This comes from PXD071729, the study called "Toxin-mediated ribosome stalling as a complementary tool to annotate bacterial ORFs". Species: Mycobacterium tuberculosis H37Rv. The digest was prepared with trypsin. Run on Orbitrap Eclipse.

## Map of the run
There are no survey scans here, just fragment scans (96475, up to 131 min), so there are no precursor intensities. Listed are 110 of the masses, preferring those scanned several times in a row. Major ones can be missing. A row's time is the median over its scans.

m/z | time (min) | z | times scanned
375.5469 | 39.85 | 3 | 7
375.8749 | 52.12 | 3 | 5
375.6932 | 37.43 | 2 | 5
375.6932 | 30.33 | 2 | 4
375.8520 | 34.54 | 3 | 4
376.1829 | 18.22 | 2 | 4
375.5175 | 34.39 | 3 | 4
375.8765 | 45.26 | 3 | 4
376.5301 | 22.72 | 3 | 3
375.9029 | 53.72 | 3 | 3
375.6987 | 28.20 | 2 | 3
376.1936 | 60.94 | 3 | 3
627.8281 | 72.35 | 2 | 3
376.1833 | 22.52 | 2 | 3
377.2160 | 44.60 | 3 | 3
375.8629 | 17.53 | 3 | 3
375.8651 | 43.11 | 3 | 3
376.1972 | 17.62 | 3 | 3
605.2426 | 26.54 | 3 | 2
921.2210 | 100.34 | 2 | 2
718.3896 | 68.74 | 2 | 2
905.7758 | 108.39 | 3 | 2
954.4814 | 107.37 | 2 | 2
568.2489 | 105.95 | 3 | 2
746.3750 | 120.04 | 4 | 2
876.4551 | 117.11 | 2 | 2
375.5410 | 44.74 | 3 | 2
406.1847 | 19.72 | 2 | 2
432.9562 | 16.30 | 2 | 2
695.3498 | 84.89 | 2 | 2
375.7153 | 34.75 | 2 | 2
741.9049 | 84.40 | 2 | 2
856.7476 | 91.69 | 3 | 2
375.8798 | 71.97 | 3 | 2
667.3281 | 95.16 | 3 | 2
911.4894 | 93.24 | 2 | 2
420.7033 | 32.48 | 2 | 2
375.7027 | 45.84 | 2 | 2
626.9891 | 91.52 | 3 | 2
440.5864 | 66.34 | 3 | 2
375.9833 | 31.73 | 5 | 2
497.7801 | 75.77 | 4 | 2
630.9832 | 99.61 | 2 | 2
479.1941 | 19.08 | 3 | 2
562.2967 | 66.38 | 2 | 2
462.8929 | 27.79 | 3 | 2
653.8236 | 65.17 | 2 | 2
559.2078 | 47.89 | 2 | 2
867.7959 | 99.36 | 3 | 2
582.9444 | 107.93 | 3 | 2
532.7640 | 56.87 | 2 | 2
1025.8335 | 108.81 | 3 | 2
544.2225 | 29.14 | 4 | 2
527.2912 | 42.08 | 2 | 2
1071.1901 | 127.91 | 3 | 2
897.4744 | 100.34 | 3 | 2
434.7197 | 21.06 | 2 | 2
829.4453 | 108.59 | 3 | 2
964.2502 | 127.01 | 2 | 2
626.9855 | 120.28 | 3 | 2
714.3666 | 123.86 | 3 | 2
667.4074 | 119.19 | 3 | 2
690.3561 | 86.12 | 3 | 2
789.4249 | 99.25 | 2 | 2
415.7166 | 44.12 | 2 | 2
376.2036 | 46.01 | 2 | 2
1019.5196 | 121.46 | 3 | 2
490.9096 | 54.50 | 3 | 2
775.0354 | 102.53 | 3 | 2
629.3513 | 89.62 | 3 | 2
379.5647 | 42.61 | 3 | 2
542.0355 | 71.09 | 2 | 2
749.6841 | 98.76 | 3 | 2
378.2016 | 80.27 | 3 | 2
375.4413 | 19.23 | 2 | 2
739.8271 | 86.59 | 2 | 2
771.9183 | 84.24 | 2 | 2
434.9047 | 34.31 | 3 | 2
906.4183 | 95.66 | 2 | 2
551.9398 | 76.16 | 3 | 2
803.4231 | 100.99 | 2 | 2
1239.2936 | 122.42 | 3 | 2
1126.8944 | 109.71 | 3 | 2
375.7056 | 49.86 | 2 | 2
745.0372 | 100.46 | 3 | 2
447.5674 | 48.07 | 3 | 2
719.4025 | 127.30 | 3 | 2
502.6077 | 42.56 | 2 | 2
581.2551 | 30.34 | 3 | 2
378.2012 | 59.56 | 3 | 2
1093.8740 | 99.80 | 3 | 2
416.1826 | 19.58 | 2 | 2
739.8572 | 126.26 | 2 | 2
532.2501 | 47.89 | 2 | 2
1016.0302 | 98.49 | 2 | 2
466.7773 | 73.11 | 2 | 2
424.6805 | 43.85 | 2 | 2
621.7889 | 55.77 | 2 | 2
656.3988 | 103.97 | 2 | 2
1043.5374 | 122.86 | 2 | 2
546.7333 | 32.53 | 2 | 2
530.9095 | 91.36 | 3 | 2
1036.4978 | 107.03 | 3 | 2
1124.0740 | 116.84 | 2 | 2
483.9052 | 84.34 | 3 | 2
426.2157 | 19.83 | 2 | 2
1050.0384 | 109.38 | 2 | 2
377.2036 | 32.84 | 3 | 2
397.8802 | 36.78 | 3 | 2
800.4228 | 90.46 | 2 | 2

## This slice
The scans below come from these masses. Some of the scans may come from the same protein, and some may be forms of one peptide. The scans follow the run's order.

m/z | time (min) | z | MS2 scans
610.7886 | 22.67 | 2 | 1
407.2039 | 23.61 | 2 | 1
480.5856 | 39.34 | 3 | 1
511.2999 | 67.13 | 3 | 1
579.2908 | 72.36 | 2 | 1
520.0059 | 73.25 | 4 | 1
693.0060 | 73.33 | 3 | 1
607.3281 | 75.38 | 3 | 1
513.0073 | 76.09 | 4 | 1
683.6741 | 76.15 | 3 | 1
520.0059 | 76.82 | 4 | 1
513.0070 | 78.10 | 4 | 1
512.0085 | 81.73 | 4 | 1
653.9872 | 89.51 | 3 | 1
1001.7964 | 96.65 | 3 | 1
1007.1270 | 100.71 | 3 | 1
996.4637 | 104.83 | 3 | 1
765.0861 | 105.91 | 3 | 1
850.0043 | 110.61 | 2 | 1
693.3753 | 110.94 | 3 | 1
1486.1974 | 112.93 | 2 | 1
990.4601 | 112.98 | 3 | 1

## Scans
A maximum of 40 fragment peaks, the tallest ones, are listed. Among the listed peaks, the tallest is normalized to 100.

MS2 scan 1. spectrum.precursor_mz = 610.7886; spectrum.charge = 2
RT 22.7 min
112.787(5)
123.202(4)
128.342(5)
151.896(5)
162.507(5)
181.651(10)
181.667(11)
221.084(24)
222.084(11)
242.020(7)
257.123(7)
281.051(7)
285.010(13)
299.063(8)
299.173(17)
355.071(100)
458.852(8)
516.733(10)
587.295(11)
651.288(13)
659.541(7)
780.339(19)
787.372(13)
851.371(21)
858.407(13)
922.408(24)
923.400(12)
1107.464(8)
Ions assigned: [(257.123, "internal GQA"), (299.173, "b3"), (516.733, "y10-H2O++"), (587.295, "y6-CH4SO"), (651.288, "y6"), (780.339, "y7"), (787.372, "y8-CH4SO"), (851.371, "y8"), (858.407, "y9-CH4SO"), (922.408, "y9")]
Top hit: IGQAAEAM[+15.9949]GNSR [highly likely]
From: MPT51/MPB51 antigen (mpt51, P9WQN7)

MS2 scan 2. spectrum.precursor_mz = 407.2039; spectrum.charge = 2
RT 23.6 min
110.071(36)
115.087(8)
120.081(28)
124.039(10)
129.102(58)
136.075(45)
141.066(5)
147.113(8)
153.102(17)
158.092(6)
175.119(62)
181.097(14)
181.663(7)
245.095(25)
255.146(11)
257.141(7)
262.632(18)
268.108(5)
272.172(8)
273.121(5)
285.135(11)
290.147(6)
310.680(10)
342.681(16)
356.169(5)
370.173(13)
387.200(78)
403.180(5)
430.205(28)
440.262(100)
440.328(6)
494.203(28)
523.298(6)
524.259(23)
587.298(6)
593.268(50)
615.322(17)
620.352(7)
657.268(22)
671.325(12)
Ions assigned: [(110.071, "imm(H)"), (115.087, "a2"), (120.081, "imm(F)"), (158.092, "y1-NH3"), (175.119, "y1"), (262.632, "b5++"), (273.121, "y2-NH3"), (290.147, "b3"), (356.169, "internal AFH"), (370.173, "y3-NH3"), (387.200, "y3"), (524.259, "b5"), (671.325, "y5")]
Top hit: AAFHPDR [highly likely]
From: MPT51/MPB51 antigen (mpt51, P9WQN7)

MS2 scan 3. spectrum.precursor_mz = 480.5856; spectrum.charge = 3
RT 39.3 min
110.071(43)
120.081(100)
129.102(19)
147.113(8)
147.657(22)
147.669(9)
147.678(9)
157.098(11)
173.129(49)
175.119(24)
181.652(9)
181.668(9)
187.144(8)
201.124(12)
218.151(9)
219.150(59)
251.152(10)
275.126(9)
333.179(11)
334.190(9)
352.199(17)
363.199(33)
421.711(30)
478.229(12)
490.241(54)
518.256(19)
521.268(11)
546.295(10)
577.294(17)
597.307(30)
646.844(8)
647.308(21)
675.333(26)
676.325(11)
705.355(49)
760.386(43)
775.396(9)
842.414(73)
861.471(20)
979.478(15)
Ions assigned: [(110.071, "imm(H)"), (120.081, "imm(F)"), (173.129, "internal VT-CO"), (175.119, "y1"), (201.124, "internal VT"), (219.150, "a2"), (251.152, "internal LH"), (275.126, "internal HH"), (334.190, "internal TLH-H2O"), (352.199, "internal TLH"), (363.199, "y3"), (421.711, "y7++"), (478.229, "y4"), (490.241, "y8++"), (577.294, "y5"), (597.307, "y10++"), (646.844, "y11++"), (705.355, "y6"), (842.414, "y7"), (979.478, "y8")]
Top hit: FVTLHHQVDTSR [almost certain]
From: Nuclease SbcCD subunit D (Rv1277, Q50699)

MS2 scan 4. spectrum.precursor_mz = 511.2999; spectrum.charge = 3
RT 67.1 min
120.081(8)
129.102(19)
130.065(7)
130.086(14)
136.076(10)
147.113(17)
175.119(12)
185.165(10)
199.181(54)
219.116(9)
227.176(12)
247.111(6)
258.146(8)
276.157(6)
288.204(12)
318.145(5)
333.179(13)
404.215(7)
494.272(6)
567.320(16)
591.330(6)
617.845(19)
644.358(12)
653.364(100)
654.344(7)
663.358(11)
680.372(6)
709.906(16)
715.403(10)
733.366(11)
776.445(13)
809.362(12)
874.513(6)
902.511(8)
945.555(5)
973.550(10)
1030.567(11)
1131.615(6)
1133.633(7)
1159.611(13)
Ions assigned: [(129.102, "y1-H2O"), (130.086, "y1-NH3"), (136.076, "imm(Y)"), (147.113, "y1"), (199.181, "a2"), (227.176, "b2"), (258.146, "y2-H2O"), (276.157, "y2"), (333.179, "y3"), (404.215, "y4"), (567.320, "y10++"), (617.845, "y11++"), (644.358, "y12-H2O++"), (653.364, "y12++"), (709.906, "y13++"), (715.403, "y7"), (1133.633, "y10")]
Top hit: LIATYVRPTLAGEK [almost certain]
From: Probable acyl-CoA dehydrogenase FadE13 (fadE13, O86319)

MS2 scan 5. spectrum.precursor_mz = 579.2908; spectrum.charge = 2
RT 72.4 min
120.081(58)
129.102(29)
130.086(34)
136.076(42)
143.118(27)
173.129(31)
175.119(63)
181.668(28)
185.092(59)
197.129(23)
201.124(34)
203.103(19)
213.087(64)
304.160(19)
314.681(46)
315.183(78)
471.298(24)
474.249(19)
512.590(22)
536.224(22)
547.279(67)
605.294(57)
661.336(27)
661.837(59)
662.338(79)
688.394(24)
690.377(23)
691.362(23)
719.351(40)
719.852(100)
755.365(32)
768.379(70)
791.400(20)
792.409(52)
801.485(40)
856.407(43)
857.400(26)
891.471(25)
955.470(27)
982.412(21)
Ions assigned: no ion series assigned
Top hit: unassigned

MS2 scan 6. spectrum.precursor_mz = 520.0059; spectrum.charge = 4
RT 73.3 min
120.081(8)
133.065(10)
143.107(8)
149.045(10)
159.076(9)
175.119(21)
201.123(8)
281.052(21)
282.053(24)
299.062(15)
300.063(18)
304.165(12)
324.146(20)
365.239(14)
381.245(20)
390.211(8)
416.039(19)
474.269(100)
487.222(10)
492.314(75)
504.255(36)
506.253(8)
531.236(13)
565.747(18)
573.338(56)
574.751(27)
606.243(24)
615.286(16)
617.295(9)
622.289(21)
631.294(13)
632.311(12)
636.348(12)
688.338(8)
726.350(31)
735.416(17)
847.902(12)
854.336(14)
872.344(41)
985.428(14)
Ions assigned: [(175.119, "y1"), (324.146, "b2"), (390.211, "y3"), (504.255, "y4"), (531.236, "b8++"), (565.747, "b9-H2O++"), (574.751, "b9++"), (615.286, "y5-NH3"), (622.289, "b10-H2O++"), (631.294, "b10++"), (632.311, "y5")]
Top hit: WHDPW[+31.9898]VHASLLAQNNTR [more likely than not]
From: MPT51/MPB51 antigen (mpt51, P9WQN7), if the peptide is right

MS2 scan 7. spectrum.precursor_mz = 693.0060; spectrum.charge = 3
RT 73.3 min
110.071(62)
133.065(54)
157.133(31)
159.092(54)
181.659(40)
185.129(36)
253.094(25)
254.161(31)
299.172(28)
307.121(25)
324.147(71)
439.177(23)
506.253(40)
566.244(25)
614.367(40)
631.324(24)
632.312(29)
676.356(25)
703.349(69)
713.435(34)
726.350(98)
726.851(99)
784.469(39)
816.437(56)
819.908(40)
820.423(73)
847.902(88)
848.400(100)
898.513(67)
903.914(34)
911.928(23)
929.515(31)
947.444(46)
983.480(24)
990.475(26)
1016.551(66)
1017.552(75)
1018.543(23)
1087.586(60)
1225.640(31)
Ions assigned: [(110.071, "imm(H)"), (159.092, "imm(W)"), (324.147, "b2"), (439.177, "b3"), (632.312, "y5"), (703.349, "y6"), (816.437, "y7"), (819.908, "y14++"), (929.515, "y8"), (1016.551, "y9"), (1017.552, "y9 M+1"), (1087.586, "y10")]
Top hit: WHDPW[+31.9898]VHASLLAQNNTR [highly likely]
From: MPT51/MPB51 antigen (mpt51, P9WQN7)

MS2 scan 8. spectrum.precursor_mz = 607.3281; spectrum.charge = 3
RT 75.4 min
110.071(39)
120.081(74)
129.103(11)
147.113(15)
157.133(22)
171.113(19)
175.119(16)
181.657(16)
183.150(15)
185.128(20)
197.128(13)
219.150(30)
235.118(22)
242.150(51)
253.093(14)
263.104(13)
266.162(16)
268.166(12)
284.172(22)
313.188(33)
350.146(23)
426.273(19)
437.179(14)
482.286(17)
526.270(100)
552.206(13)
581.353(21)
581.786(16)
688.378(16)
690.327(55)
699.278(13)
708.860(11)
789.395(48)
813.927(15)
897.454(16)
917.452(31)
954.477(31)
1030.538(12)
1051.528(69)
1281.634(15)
Ions assigned: [(110.071, "imm(H)"), (171.113, "b2"), (175.119, "y1"), (242.150, "b3"), (313.188, "internal GALA"), (426.273, "b5"), (482.286, "y4"), (526.270, "y11++"), (581.353, "y5"), (581.786, "y12-H2O++"), (897.454, "y9"), (954.477, "y10"), (1051.528, "y11")]
Top hit: IGALAITEPGGGSDVGHLR [almost certain]
From: Probable acyl-CoA dehydrogenase FadE13 (fadE13, O86319)
Likely interfering peptide: ALLQVGETMPR (2+), giving b2 185.128, y6 690.327, y7 789.395, y8 917.452, y9 1030.538

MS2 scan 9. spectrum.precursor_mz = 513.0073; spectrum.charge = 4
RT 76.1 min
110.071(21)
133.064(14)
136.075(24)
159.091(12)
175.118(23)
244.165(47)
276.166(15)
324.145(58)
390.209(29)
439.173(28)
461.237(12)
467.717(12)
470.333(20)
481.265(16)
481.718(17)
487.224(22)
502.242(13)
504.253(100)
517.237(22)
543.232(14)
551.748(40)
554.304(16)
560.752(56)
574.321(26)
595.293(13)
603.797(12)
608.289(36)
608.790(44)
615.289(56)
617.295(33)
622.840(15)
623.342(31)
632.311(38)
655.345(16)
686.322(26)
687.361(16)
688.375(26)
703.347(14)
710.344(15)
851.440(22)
Relative to scan 7, this peptide measures about 28.00 Da lighter. Recurring here: that scan's b2, b3, y5 and y6.
Ions assigned: [(110.071, "imm(H)"), (159.091, "imm(W)"), (175.118, "y1"), (276.166, "y2"), (324.145, "b2"), (390.209, "y3"), (439.173, "b3"), (481.718, "b7++"), (487.224, "y4-NH3"), (504.253, "y4"), (517.237, "b8++"), (551.748, "b9-H2O++"), (560.752, "b9++"), (608.289, "b10-H2O++"), (608.790, "b10-H2O++ M+1"), (615.289, "y5-NH3"), (617.295, "b10++"), (632.311, "y5"), (686.322, "y6-NH3"), (703.347, "y6")]
Top hit: WHDPW[+3.9949]VHASLLAQNNTR [highly likely]
From: MPT51/MPB51 antigen (mpt51, P9WQN7)

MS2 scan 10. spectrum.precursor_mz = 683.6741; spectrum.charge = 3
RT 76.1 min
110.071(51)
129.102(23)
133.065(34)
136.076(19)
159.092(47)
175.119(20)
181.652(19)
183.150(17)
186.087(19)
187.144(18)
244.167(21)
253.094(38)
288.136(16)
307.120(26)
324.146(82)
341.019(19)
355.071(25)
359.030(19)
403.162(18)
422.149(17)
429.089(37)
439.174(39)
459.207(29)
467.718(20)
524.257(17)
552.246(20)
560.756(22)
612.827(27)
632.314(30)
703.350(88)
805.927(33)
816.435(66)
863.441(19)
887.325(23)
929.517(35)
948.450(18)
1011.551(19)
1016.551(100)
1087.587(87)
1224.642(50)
The same neutral mass as scan 9, in a different charge state and at about the same time. Recurring here: scan 9's b2, b3, b9++, y1, y5 and y6.
Ions assigned: [(110.071, "imm(H)"), (159.092, "imm(W)"), (175.119, "y1"), (253.094, "internal HD"), (288.136, "internal PW[+3.9949]"), (324.146, "b2"), (403.162, "internal DPW[+3.9949]"), (439.174, "b3"), (560.756, "b9++"), (612.827, "y11++"), (632.314, "y5"), (703.350, "y6"), (805.927, "y14++"), (816.435, "y7"), (863.441, "y15++"), (929.517, "y8"), (1016.551, "y9"), (1087.587, "y10"), (1224.642, "y11")]
Top hit: WHDPW[+3.9949]VHASLLAQNNTR [highly likely]
From: MPT51/MPB51 antigen (mpt51, P9WQN7)

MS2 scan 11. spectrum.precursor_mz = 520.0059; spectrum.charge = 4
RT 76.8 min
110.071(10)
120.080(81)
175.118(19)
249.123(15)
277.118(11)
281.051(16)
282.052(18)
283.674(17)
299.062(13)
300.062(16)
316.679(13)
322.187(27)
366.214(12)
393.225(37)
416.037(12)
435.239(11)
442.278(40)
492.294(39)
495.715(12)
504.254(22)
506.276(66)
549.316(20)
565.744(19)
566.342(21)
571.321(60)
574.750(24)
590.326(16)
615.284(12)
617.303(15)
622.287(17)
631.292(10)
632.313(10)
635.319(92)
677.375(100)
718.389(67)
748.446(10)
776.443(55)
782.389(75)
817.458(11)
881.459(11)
Ions assigned: [(110.071, "imm(H)"), (175.118, "y1"), (495.715, "b7++"), (504.254, "y4"), (565.744, "b9-H2O++"), (574.750, "b9++"), (615.284, "y5-NH3"), (622.287, "b10-H2O++"), (631.292, "b10++"), (632.313, "y5")]
Top hit: WHDPW[+31.9898]VHASLLAQNNTR [less likely]; alternatively W[+31.9898]HDPWVHASLLAQNNTR [less likely]
From: MPT51/MPB51 antigen (mpt51, P9WQN7), if the peptide is right

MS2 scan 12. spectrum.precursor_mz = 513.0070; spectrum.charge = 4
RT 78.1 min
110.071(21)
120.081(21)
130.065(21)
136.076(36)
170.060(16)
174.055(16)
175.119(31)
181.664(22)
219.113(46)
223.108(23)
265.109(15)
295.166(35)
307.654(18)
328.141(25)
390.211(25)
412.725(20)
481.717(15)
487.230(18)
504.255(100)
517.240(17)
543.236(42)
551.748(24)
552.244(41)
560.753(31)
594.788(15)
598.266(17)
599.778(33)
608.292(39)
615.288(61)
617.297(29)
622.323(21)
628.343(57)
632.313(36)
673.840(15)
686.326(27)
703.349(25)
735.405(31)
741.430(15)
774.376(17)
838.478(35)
The same precursor as scan 9, but 2 min later. A modification may sit on another residue here, which would move the fragments between the two sites. The peaks in common include that scan's b8++, b9++, b10++, y1, y3, y4, y5 and y6.
Ions assigned: [(110.071, "imm(H)"), (175.119, "y1"), (307.654, "y5-H2O++"), (328.141, "b2"), (390.211, "y3"), (481.717, "b7++"), (487.230, "y4-NH3"), (504.255, "y4"), (517.240, "b8++"), (551.748, "b9-H2O++"), (560.753, "b9++"), (608.292, "b10-H2O++"), (615.288, "y5-NH3"), (617.297, "b10++"), (632.313, "y5"), (673.840, "b11++"), (686.326, "y6-NH3"), (703.349, "y6")]
Top hit: W[+3.9949]HDPWVHASLLAQNNTR [highly likely]
From: MPT51/MPB51 antigen (mpt51, P9WQN7)

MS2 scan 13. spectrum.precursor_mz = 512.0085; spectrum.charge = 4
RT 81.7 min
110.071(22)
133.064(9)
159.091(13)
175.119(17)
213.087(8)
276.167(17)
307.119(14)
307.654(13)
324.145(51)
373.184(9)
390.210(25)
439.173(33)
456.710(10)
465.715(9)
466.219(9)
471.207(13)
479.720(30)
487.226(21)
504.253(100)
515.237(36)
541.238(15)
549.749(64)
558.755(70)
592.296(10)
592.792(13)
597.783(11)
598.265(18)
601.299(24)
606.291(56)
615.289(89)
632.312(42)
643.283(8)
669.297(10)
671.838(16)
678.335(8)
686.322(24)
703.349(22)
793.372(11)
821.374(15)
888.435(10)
Relative to scan 12, this peptide measures about 3.99 Da lighter. Shared peaks include scan 12's y1, y3, y4, y5 and y6. Moved by the same mass, divided by the ion's charge: scan 12's b2 to 324.145, b7++ to 479.720, b8++ to 515.237, b9++ to 558.755, b11++ to 671.838.
Ions assigned: [(110.071, "imm(H)"), (159.091, "imm(W)"), (175.119, "y1"), (213.087, "internal DP"), (276.167, "y2"), (307.654, "y5-H2O++"), (324.145, "b2"), (373.184, "y3-NH3"), (390.210, "y3"), (439.173, "b3"), (479.720, "b7++"), (487.226, "y4-NH3"), (504.253, "y4"), (515.237, "b8++"), (549.749, "b9-H2O++"), (558.755, "b9++"), (606.291, "b10-H2O++"), (632.312, "y5"), (671.838, "b11++"), (678.335, "internal PWVHAS"), (686.322, "y6-NH3"), (703.349, "y6"), (821.374, "b6")]
Top hit: WHDPWVHASLLAQNNTR [almost certain]
From: MPT51/MPB51 antigen (mpt51, P9WQN7)

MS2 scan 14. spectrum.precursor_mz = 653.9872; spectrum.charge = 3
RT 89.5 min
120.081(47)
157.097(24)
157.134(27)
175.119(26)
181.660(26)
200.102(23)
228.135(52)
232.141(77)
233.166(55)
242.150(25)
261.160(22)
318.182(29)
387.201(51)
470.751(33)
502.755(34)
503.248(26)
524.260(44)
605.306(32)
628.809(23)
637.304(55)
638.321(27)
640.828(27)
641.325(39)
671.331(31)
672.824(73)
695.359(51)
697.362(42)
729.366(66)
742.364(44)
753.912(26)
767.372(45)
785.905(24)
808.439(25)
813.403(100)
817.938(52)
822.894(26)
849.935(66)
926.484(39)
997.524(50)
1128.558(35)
Against scan 2, the neutral mass is about 1146.55 Da heavier. Recurring here: that scan's y1, y3 and y5.
Ions assigned: [(120.081, "imm(F)"), (157.097, "b2"), (175.119, "y1"), (200.102, "internal GAA"), (228.135, "b3"), (387.201, "y3"), (524.260, "y4"), (628.809, "y12++"), (671.331, "y5"), (742.364, "y6"), (767.372, "y15++"), (813.403, "y7"), (822.894, "y16-NH3++"), (926.484, "y8"), (997.524, "y9"), (1128.558, "y10")]
Top hit: VGAAQGGYGAMALAAFHPDR [almost certain]
From: MPT51/MPB51 antigen (mpt51, P9WQN7)

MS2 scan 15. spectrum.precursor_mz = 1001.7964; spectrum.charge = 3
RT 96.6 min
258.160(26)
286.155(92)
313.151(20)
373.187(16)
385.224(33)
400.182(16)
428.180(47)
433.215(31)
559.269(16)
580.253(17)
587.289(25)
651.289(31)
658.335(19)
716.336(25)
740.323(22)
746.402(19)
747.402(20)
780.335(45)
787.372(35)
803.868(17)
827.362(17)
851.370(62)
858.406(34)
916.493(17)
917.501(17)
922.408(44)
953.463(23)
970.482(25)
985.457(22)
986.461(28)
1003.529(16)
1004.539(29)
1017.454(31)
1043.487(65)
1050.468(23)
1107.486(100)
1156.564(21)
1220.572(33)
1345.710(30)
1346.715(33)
Against scan 1, this peptide measures about 1782.80 Da heavier. Recurring here: that scan's y6, y7, y8 and y9.
Ions assigned: [(258.160, "a2"), (286.155, "b2"), (313.151, "internal PTN"), (373.187, "internal VWS"), (385.224, "b3"), (400.182, "internal SPTN"), (428.180, "internal PGASD"), (433.215, "y4"), (559.269, "internal WVWS"), (580.253, "y5"), (587.289, "y6-CH4SO"), (651.289, "y6"), (658.335, "b5"), (716.336, "y7-CH4SO"), (780.335, "y7"), (787.372, "y8-CH4SO"), (803.868, "y16++"), (851.370, "y8"), (858.406, "y9-CH4SO"), (922.408, "y9"), (953.463, "b8-NH3"), (970.482, "b8"), (985.457, "y21-CH4SO++"), (986.461, "y10-CH4SO"), (1017.454, "y21++"), (1043.487, "y11-CH4SO"), (1050.468, "y10"), (1107.486, "y11"), (1220.572, "y12")]
Top hit: VWVWSPTNPGASDPAAM[+15.9949]IGQAAEAM[+15.9949]GNSR [almost certain]
From: MPT51/MPB51 antigen (mpt51, P9WQN7)

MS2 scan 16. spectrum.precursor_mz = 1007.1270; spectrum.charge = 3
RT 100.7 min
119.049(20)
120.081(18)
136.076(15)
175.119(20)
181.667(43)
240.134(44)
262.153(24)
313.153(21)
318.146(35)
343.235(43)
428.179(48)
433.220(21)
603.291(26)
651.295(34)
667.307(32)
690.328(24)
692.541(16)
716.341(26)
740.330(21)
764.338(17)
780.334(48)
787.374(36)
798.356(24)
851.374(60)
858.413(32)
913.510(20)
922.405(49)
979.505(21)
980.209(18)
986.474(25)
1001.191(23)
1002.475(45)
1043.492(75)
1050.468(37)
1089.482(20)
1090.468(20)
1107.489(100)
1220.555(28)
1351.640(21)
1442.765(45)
Compared with scan 15, the neutral mass is about 15.99 Da heavier. The peaks in common include scan 15's y4, y6, y7, y8, y9, y10, y11 and y12.
Ions assigned: [(175.119, "y1"), (240.134, "internal PAA"), (262.153, "y2"), (313.153, "internal PTN"), (318.146, "b2"), (428.179, "internal PGASD"), (433.220, "y4"), (603.291, "b4"), (651.295, "y6"), (667.307, "y13-H2O++"), (690.328, "b5"), (780.334, "y7"), (787.374, "b6"), (851.374, "y8"), (858.413, "y9-CH4SO"), (922.405, "y9"), (986.474, "y10-CH4SO"), (1002.475, "b8"), (1043.492, "y11-CH4SO"), (1050.468, "y10"), (1089.482, "y11-H2O"), (1090.468, "y11-NH3"), (1107.489, "y11"), (1220.555, "y12"), (1351.640, "y27++")]
Top hit: VW[+31.9898]VWSPTNPGASDPAAMIGQAAEAM[+15.9949]GNSR [highly likely]
From: MPT51/MPB51 antigen (mpt51, P9WQN7)

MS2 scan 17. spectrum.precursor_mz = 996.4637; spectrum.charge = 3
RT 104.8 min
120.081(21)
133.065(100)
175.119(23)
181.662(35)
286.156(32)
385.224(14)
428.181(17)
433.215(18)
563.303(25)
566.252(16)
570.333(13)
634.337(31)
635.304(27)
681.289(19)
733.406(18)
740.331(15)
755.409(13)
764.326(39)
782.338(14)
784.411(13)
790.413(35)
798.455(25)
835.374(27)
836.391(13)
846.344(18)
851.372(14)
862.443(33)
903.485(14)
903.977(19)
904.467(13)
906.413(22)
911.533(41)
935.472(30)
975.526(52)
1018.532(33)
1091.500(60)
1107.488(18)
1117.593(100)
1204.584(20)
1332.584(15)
Compared with scan 15, the neutral mass is about 16.00 Da lighter. The peaks in common include scan 15's b2, b3 and y4. Shifted by that mass: scan 15's y6 to 635.304, y7 to 764.326, y8 to 835.374, y9 to 906.413, y11 to 1091.500.
Ions assigned: [(175.119, "y1"), (286.156, "b2"), (385.224, "b3"), (428.181, "internal PGASD"), (433.215, "y4"), (635.304, "y6"), (764.326, "y7"), (835.374, "y8"), (906.413, "y9"), (1091.500, "y11"), (1204.584, "y12")]
Top hit: VWVWSPTNPGASDPAAM[+15.9949]IGQAAEAMGNSR [highly likely]
From: MPT51/MPB51 antigen (mpt51, P9WQN7)

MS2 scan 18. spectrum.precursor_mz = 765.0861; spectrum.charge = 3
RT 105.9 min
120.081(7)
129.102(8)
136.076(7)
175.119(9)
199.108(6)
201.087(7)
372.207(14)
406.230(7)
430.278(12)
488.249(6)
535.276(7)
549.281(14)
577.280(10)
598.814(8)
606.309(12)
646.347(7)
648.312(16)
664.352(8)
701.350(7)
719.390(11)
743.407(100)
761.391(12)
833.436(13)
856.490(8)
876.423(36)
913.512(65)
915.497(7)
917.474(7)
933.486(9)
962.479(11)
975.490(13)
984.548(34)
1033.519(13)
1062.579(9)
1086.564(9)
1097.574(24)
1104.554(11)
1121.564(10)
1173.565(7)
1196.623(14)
Ions assigned: [(175.119, "y1"), (199.108, "b2-NH3"), (201.087, "internal AE"), (372.207, "y7++"), (430.278, "y4"), (549.281, "b11++"), (598.814, "b12++"), (646.347, "y6"), (701.350, "b7"), (719.390, "b15++"), (743.407, "y7"), (856.490, "y8"), (913.512, "y9"), (984.548, "y10"), (1196.623, "b12")]
Top hit: SKAPTTDPVAEVLAGLPTDAAIR [highly likely]
From: Nuclease SbcCD subunit D (Rv1277, Q50699)

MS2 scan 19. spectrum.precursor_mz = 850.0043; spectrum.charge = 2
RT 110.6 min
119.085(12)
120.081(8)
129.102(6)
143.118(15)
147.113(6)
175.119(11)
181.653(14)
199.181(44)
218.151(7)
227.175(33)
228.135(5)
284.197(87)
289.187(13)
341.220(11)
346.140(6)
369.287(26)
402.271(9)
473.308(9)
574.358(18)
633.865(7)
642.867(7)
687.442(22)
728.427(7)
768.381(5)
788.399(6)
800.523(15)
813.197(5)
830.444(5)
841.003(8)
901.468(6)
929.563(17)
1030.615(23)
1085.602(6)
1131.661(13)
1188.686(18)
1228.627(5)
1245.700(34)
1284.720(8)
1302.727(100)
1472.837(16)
Ions assigned: [(129.102, "y1-H2O"), (147.113, "y1"), (199.181, "a2"), (218.151, "y2"), (227.175, "b2"), (228.135, "internal GIG"), (284.197, "b3"), (289.187, "y3"), (341.220, "internal LGIG"), (402.271, "y4"), (473.308, "y5"), (574.358, "y6"), (642.867, "y14-H2O++"), (687.442, "y7"), (800.523, "y8"), (841.003, "prec-H2O++"), (929.563, "y9"), (1030.615, "y10"), (1131.661, "y11"), (1188.686, "y12"), (1245.700, "y13"), (1284.720, "y14-H2O"), (1302.727, "y14"), (1472.837, "y16")]
Top hit: ILGIGGGTTEILTALAAK [almost certain]
From: Probable acyl-CoA dehydrogenase FadE13 (fadE13, O86319)

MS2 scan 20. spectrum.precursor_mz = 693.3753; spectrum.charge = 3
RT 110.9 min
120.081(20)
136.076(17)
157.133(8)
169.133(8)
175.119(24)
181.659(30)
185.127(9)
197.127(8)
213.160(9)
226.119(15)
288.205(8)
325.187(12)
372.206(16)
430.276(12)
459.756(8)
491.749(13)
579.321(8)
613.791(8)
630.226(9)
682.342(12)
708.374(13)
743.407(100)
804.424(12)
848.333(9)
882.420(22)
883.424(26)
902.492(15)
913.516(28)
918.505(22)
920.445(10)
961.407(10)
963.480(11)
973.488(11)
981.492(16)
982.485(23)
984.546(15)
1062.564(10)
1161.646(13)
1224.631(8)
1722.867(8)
Against scan 18, this peptide measures about 215.13 Da lighter. Shared peaks include scan 18's y1, y4, y7, y7++, y9 and y10. Moved by the same mass: that scan's b12 to 981.492 (b10 here).
Ions assigned: [(157.133, "internal LA-CO"), (169.133, "internal PV-CO"), (175.119, "y1"), (185.127, "internal LA"), (197.127, "internal PV"), (213.160, "internal VL"), (288.205, "y2"), (372.206, "y7++"), (430.276, "y4"), (682.342, "b7"), (743.407, "y7"), (882.420, "b9"), (913.516, "y9"), (963.480, "b10-H2O"), (981.492, "b10"), (984.546, "y10")]
Top hit: APTTDPVAEVLAGLPTDAAIR [highly likely]
From: Nuclease SbcCD subunit D (Rv1277, Q50699)

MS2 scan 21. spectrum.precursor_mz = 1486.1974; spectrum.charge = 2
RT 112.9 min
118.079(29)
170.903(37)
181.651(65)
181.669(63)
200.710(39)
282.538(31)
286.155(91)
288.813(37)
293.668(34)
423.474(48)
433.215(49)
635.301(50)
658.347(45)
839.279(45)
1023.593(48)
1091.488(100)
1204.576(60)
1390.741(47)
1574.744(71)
Compared with scan 17, this peptide measures about 15.99 Da lighter. The peaks in common include that scan's b2, y4, y6, y11 and y12.
Ions assigned: [(286.155, "b2"), (433.215, "y4"), (635.301, "y6"), (1091.488, "y11"), (1204.576, "y12"), (1574.744, "y16")]
Top hit: VWVWSPTNPGASDPAAMIGQAAEAMGNSR [highly likely]
From: MPT51/MPB51 antigen (mpt51, P9WQN7)

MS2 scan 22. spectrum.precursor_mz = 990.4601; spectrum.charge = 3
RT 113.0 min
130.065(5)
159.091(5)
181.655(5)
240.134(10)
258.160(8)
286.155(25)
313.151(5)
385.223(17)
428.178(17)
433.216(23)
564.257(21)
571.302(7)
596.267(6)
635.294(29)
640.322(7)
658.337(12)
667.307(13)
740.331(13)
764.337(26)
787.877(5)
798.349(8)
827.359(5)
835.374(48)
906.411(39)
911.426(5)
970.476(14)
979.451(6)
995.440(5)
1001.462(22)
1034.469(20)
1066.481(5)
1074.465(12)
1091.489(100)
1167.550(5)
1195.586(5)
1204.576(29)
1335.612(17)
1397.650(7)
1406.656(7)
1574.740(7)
Ions assigned: no ion series assigned
Top hit: no confident match

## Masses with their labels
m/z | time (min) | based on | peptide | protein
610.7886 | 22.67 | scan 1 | IGQAAEAM[+15.9949]GNSR | mpt51
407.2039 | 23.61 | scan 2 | AAFHPDR | mpt51
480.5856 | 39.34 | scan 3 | FVTLHHQVDTSR | Nuclease SbcCD subunit D (Q50699)
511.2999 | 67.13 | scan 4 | LIATYVRPTLAGEK | fadE13
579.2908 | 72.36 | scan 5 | unknown | -
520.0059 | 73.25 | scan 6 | WHDPW[+31.9898]VHASLLAQNNTR (uncertain) | mpt51, if the peptide is right
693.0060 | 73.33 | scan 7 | WHDPW[+31.9898]VHASLLAQNNTR | mpt51
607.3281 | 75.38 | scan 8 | IGALAITEPGGGSDVGHLR | fadE13
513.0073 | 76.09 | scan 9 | WHDPW[+3.9949]VHASLLAQNNTR | mpt51
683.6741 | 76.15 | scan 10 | WHDPW[+3.9949]VHASLLAQNNTR | mpt51
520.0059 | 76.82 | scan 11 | WHDPW[+31.9898]VHASLLAQNNTR (only a guess) | mpt51, if the peptide is right
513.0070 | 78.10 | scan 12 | W[+3.9949]HDPWVHASLLAQNNTR | mpt51
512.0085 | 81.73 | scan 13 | WHDPWVHASLLAQNNTR | mpt51
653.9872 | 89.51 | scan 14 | VGAAQGGYGAMALAAFHPDR | mpt51
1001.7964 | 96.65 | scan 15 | VWVWSPTNPGASDPAAM[+15.9949]IGQAAEAM[+15.9949]GNSR | mpt51
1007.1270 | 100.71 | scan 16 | VW[+31.9898]VWSPTNPGASDPAAMIGQAAEAM[+15.9949]GNSR | mpt51
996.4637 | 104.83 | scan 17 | VWVWSPTNPGASDPAAM[+15.9949]IGQAAEAMGNSR | mpt51
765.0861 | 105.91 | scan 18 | SKAPTTDPVAEVLAGLPTDAAIR | Nuclease SbcCD subunit D (Q50699)
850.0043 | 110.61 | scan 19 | ILGIGGGTTEILTALAAK | fadE13
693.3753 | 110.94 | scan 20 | APTTDPVAEVLAGLPTDAAIR | Nuclease SbcCD subunit D (Q50699)
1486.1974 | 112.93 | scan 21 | VWVWSPTNPGASDPAAMIGQAAEAMGNSR | mpt51
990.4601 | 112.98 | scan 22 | unknown | -

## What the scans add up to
- Scans 1, 2, 7, 9, 10, 12, 13, 14, 15, 16, 17 and 21: 5 peptides of MPT51/MPB51 antigen (mpt51, P9WQN7). These scans cover residues 142-161 and 209-254 of its 299 residues. Scans 6 and 11 may belong here too.
- Scans 3, 18 and 20: 3 peptides of Nuclease SbcCD subunit D (Rv1277, Q50699). These scans cover residues 167-189 and 291-302 of its 417 residues.
- Scans 4, 8 and 19: 3 peptides of Probable acyl-CoA dehydrogenase FadE13 (fadE13, O86319). These scans cover residues 107-139 and 359-376 of its 382 residues.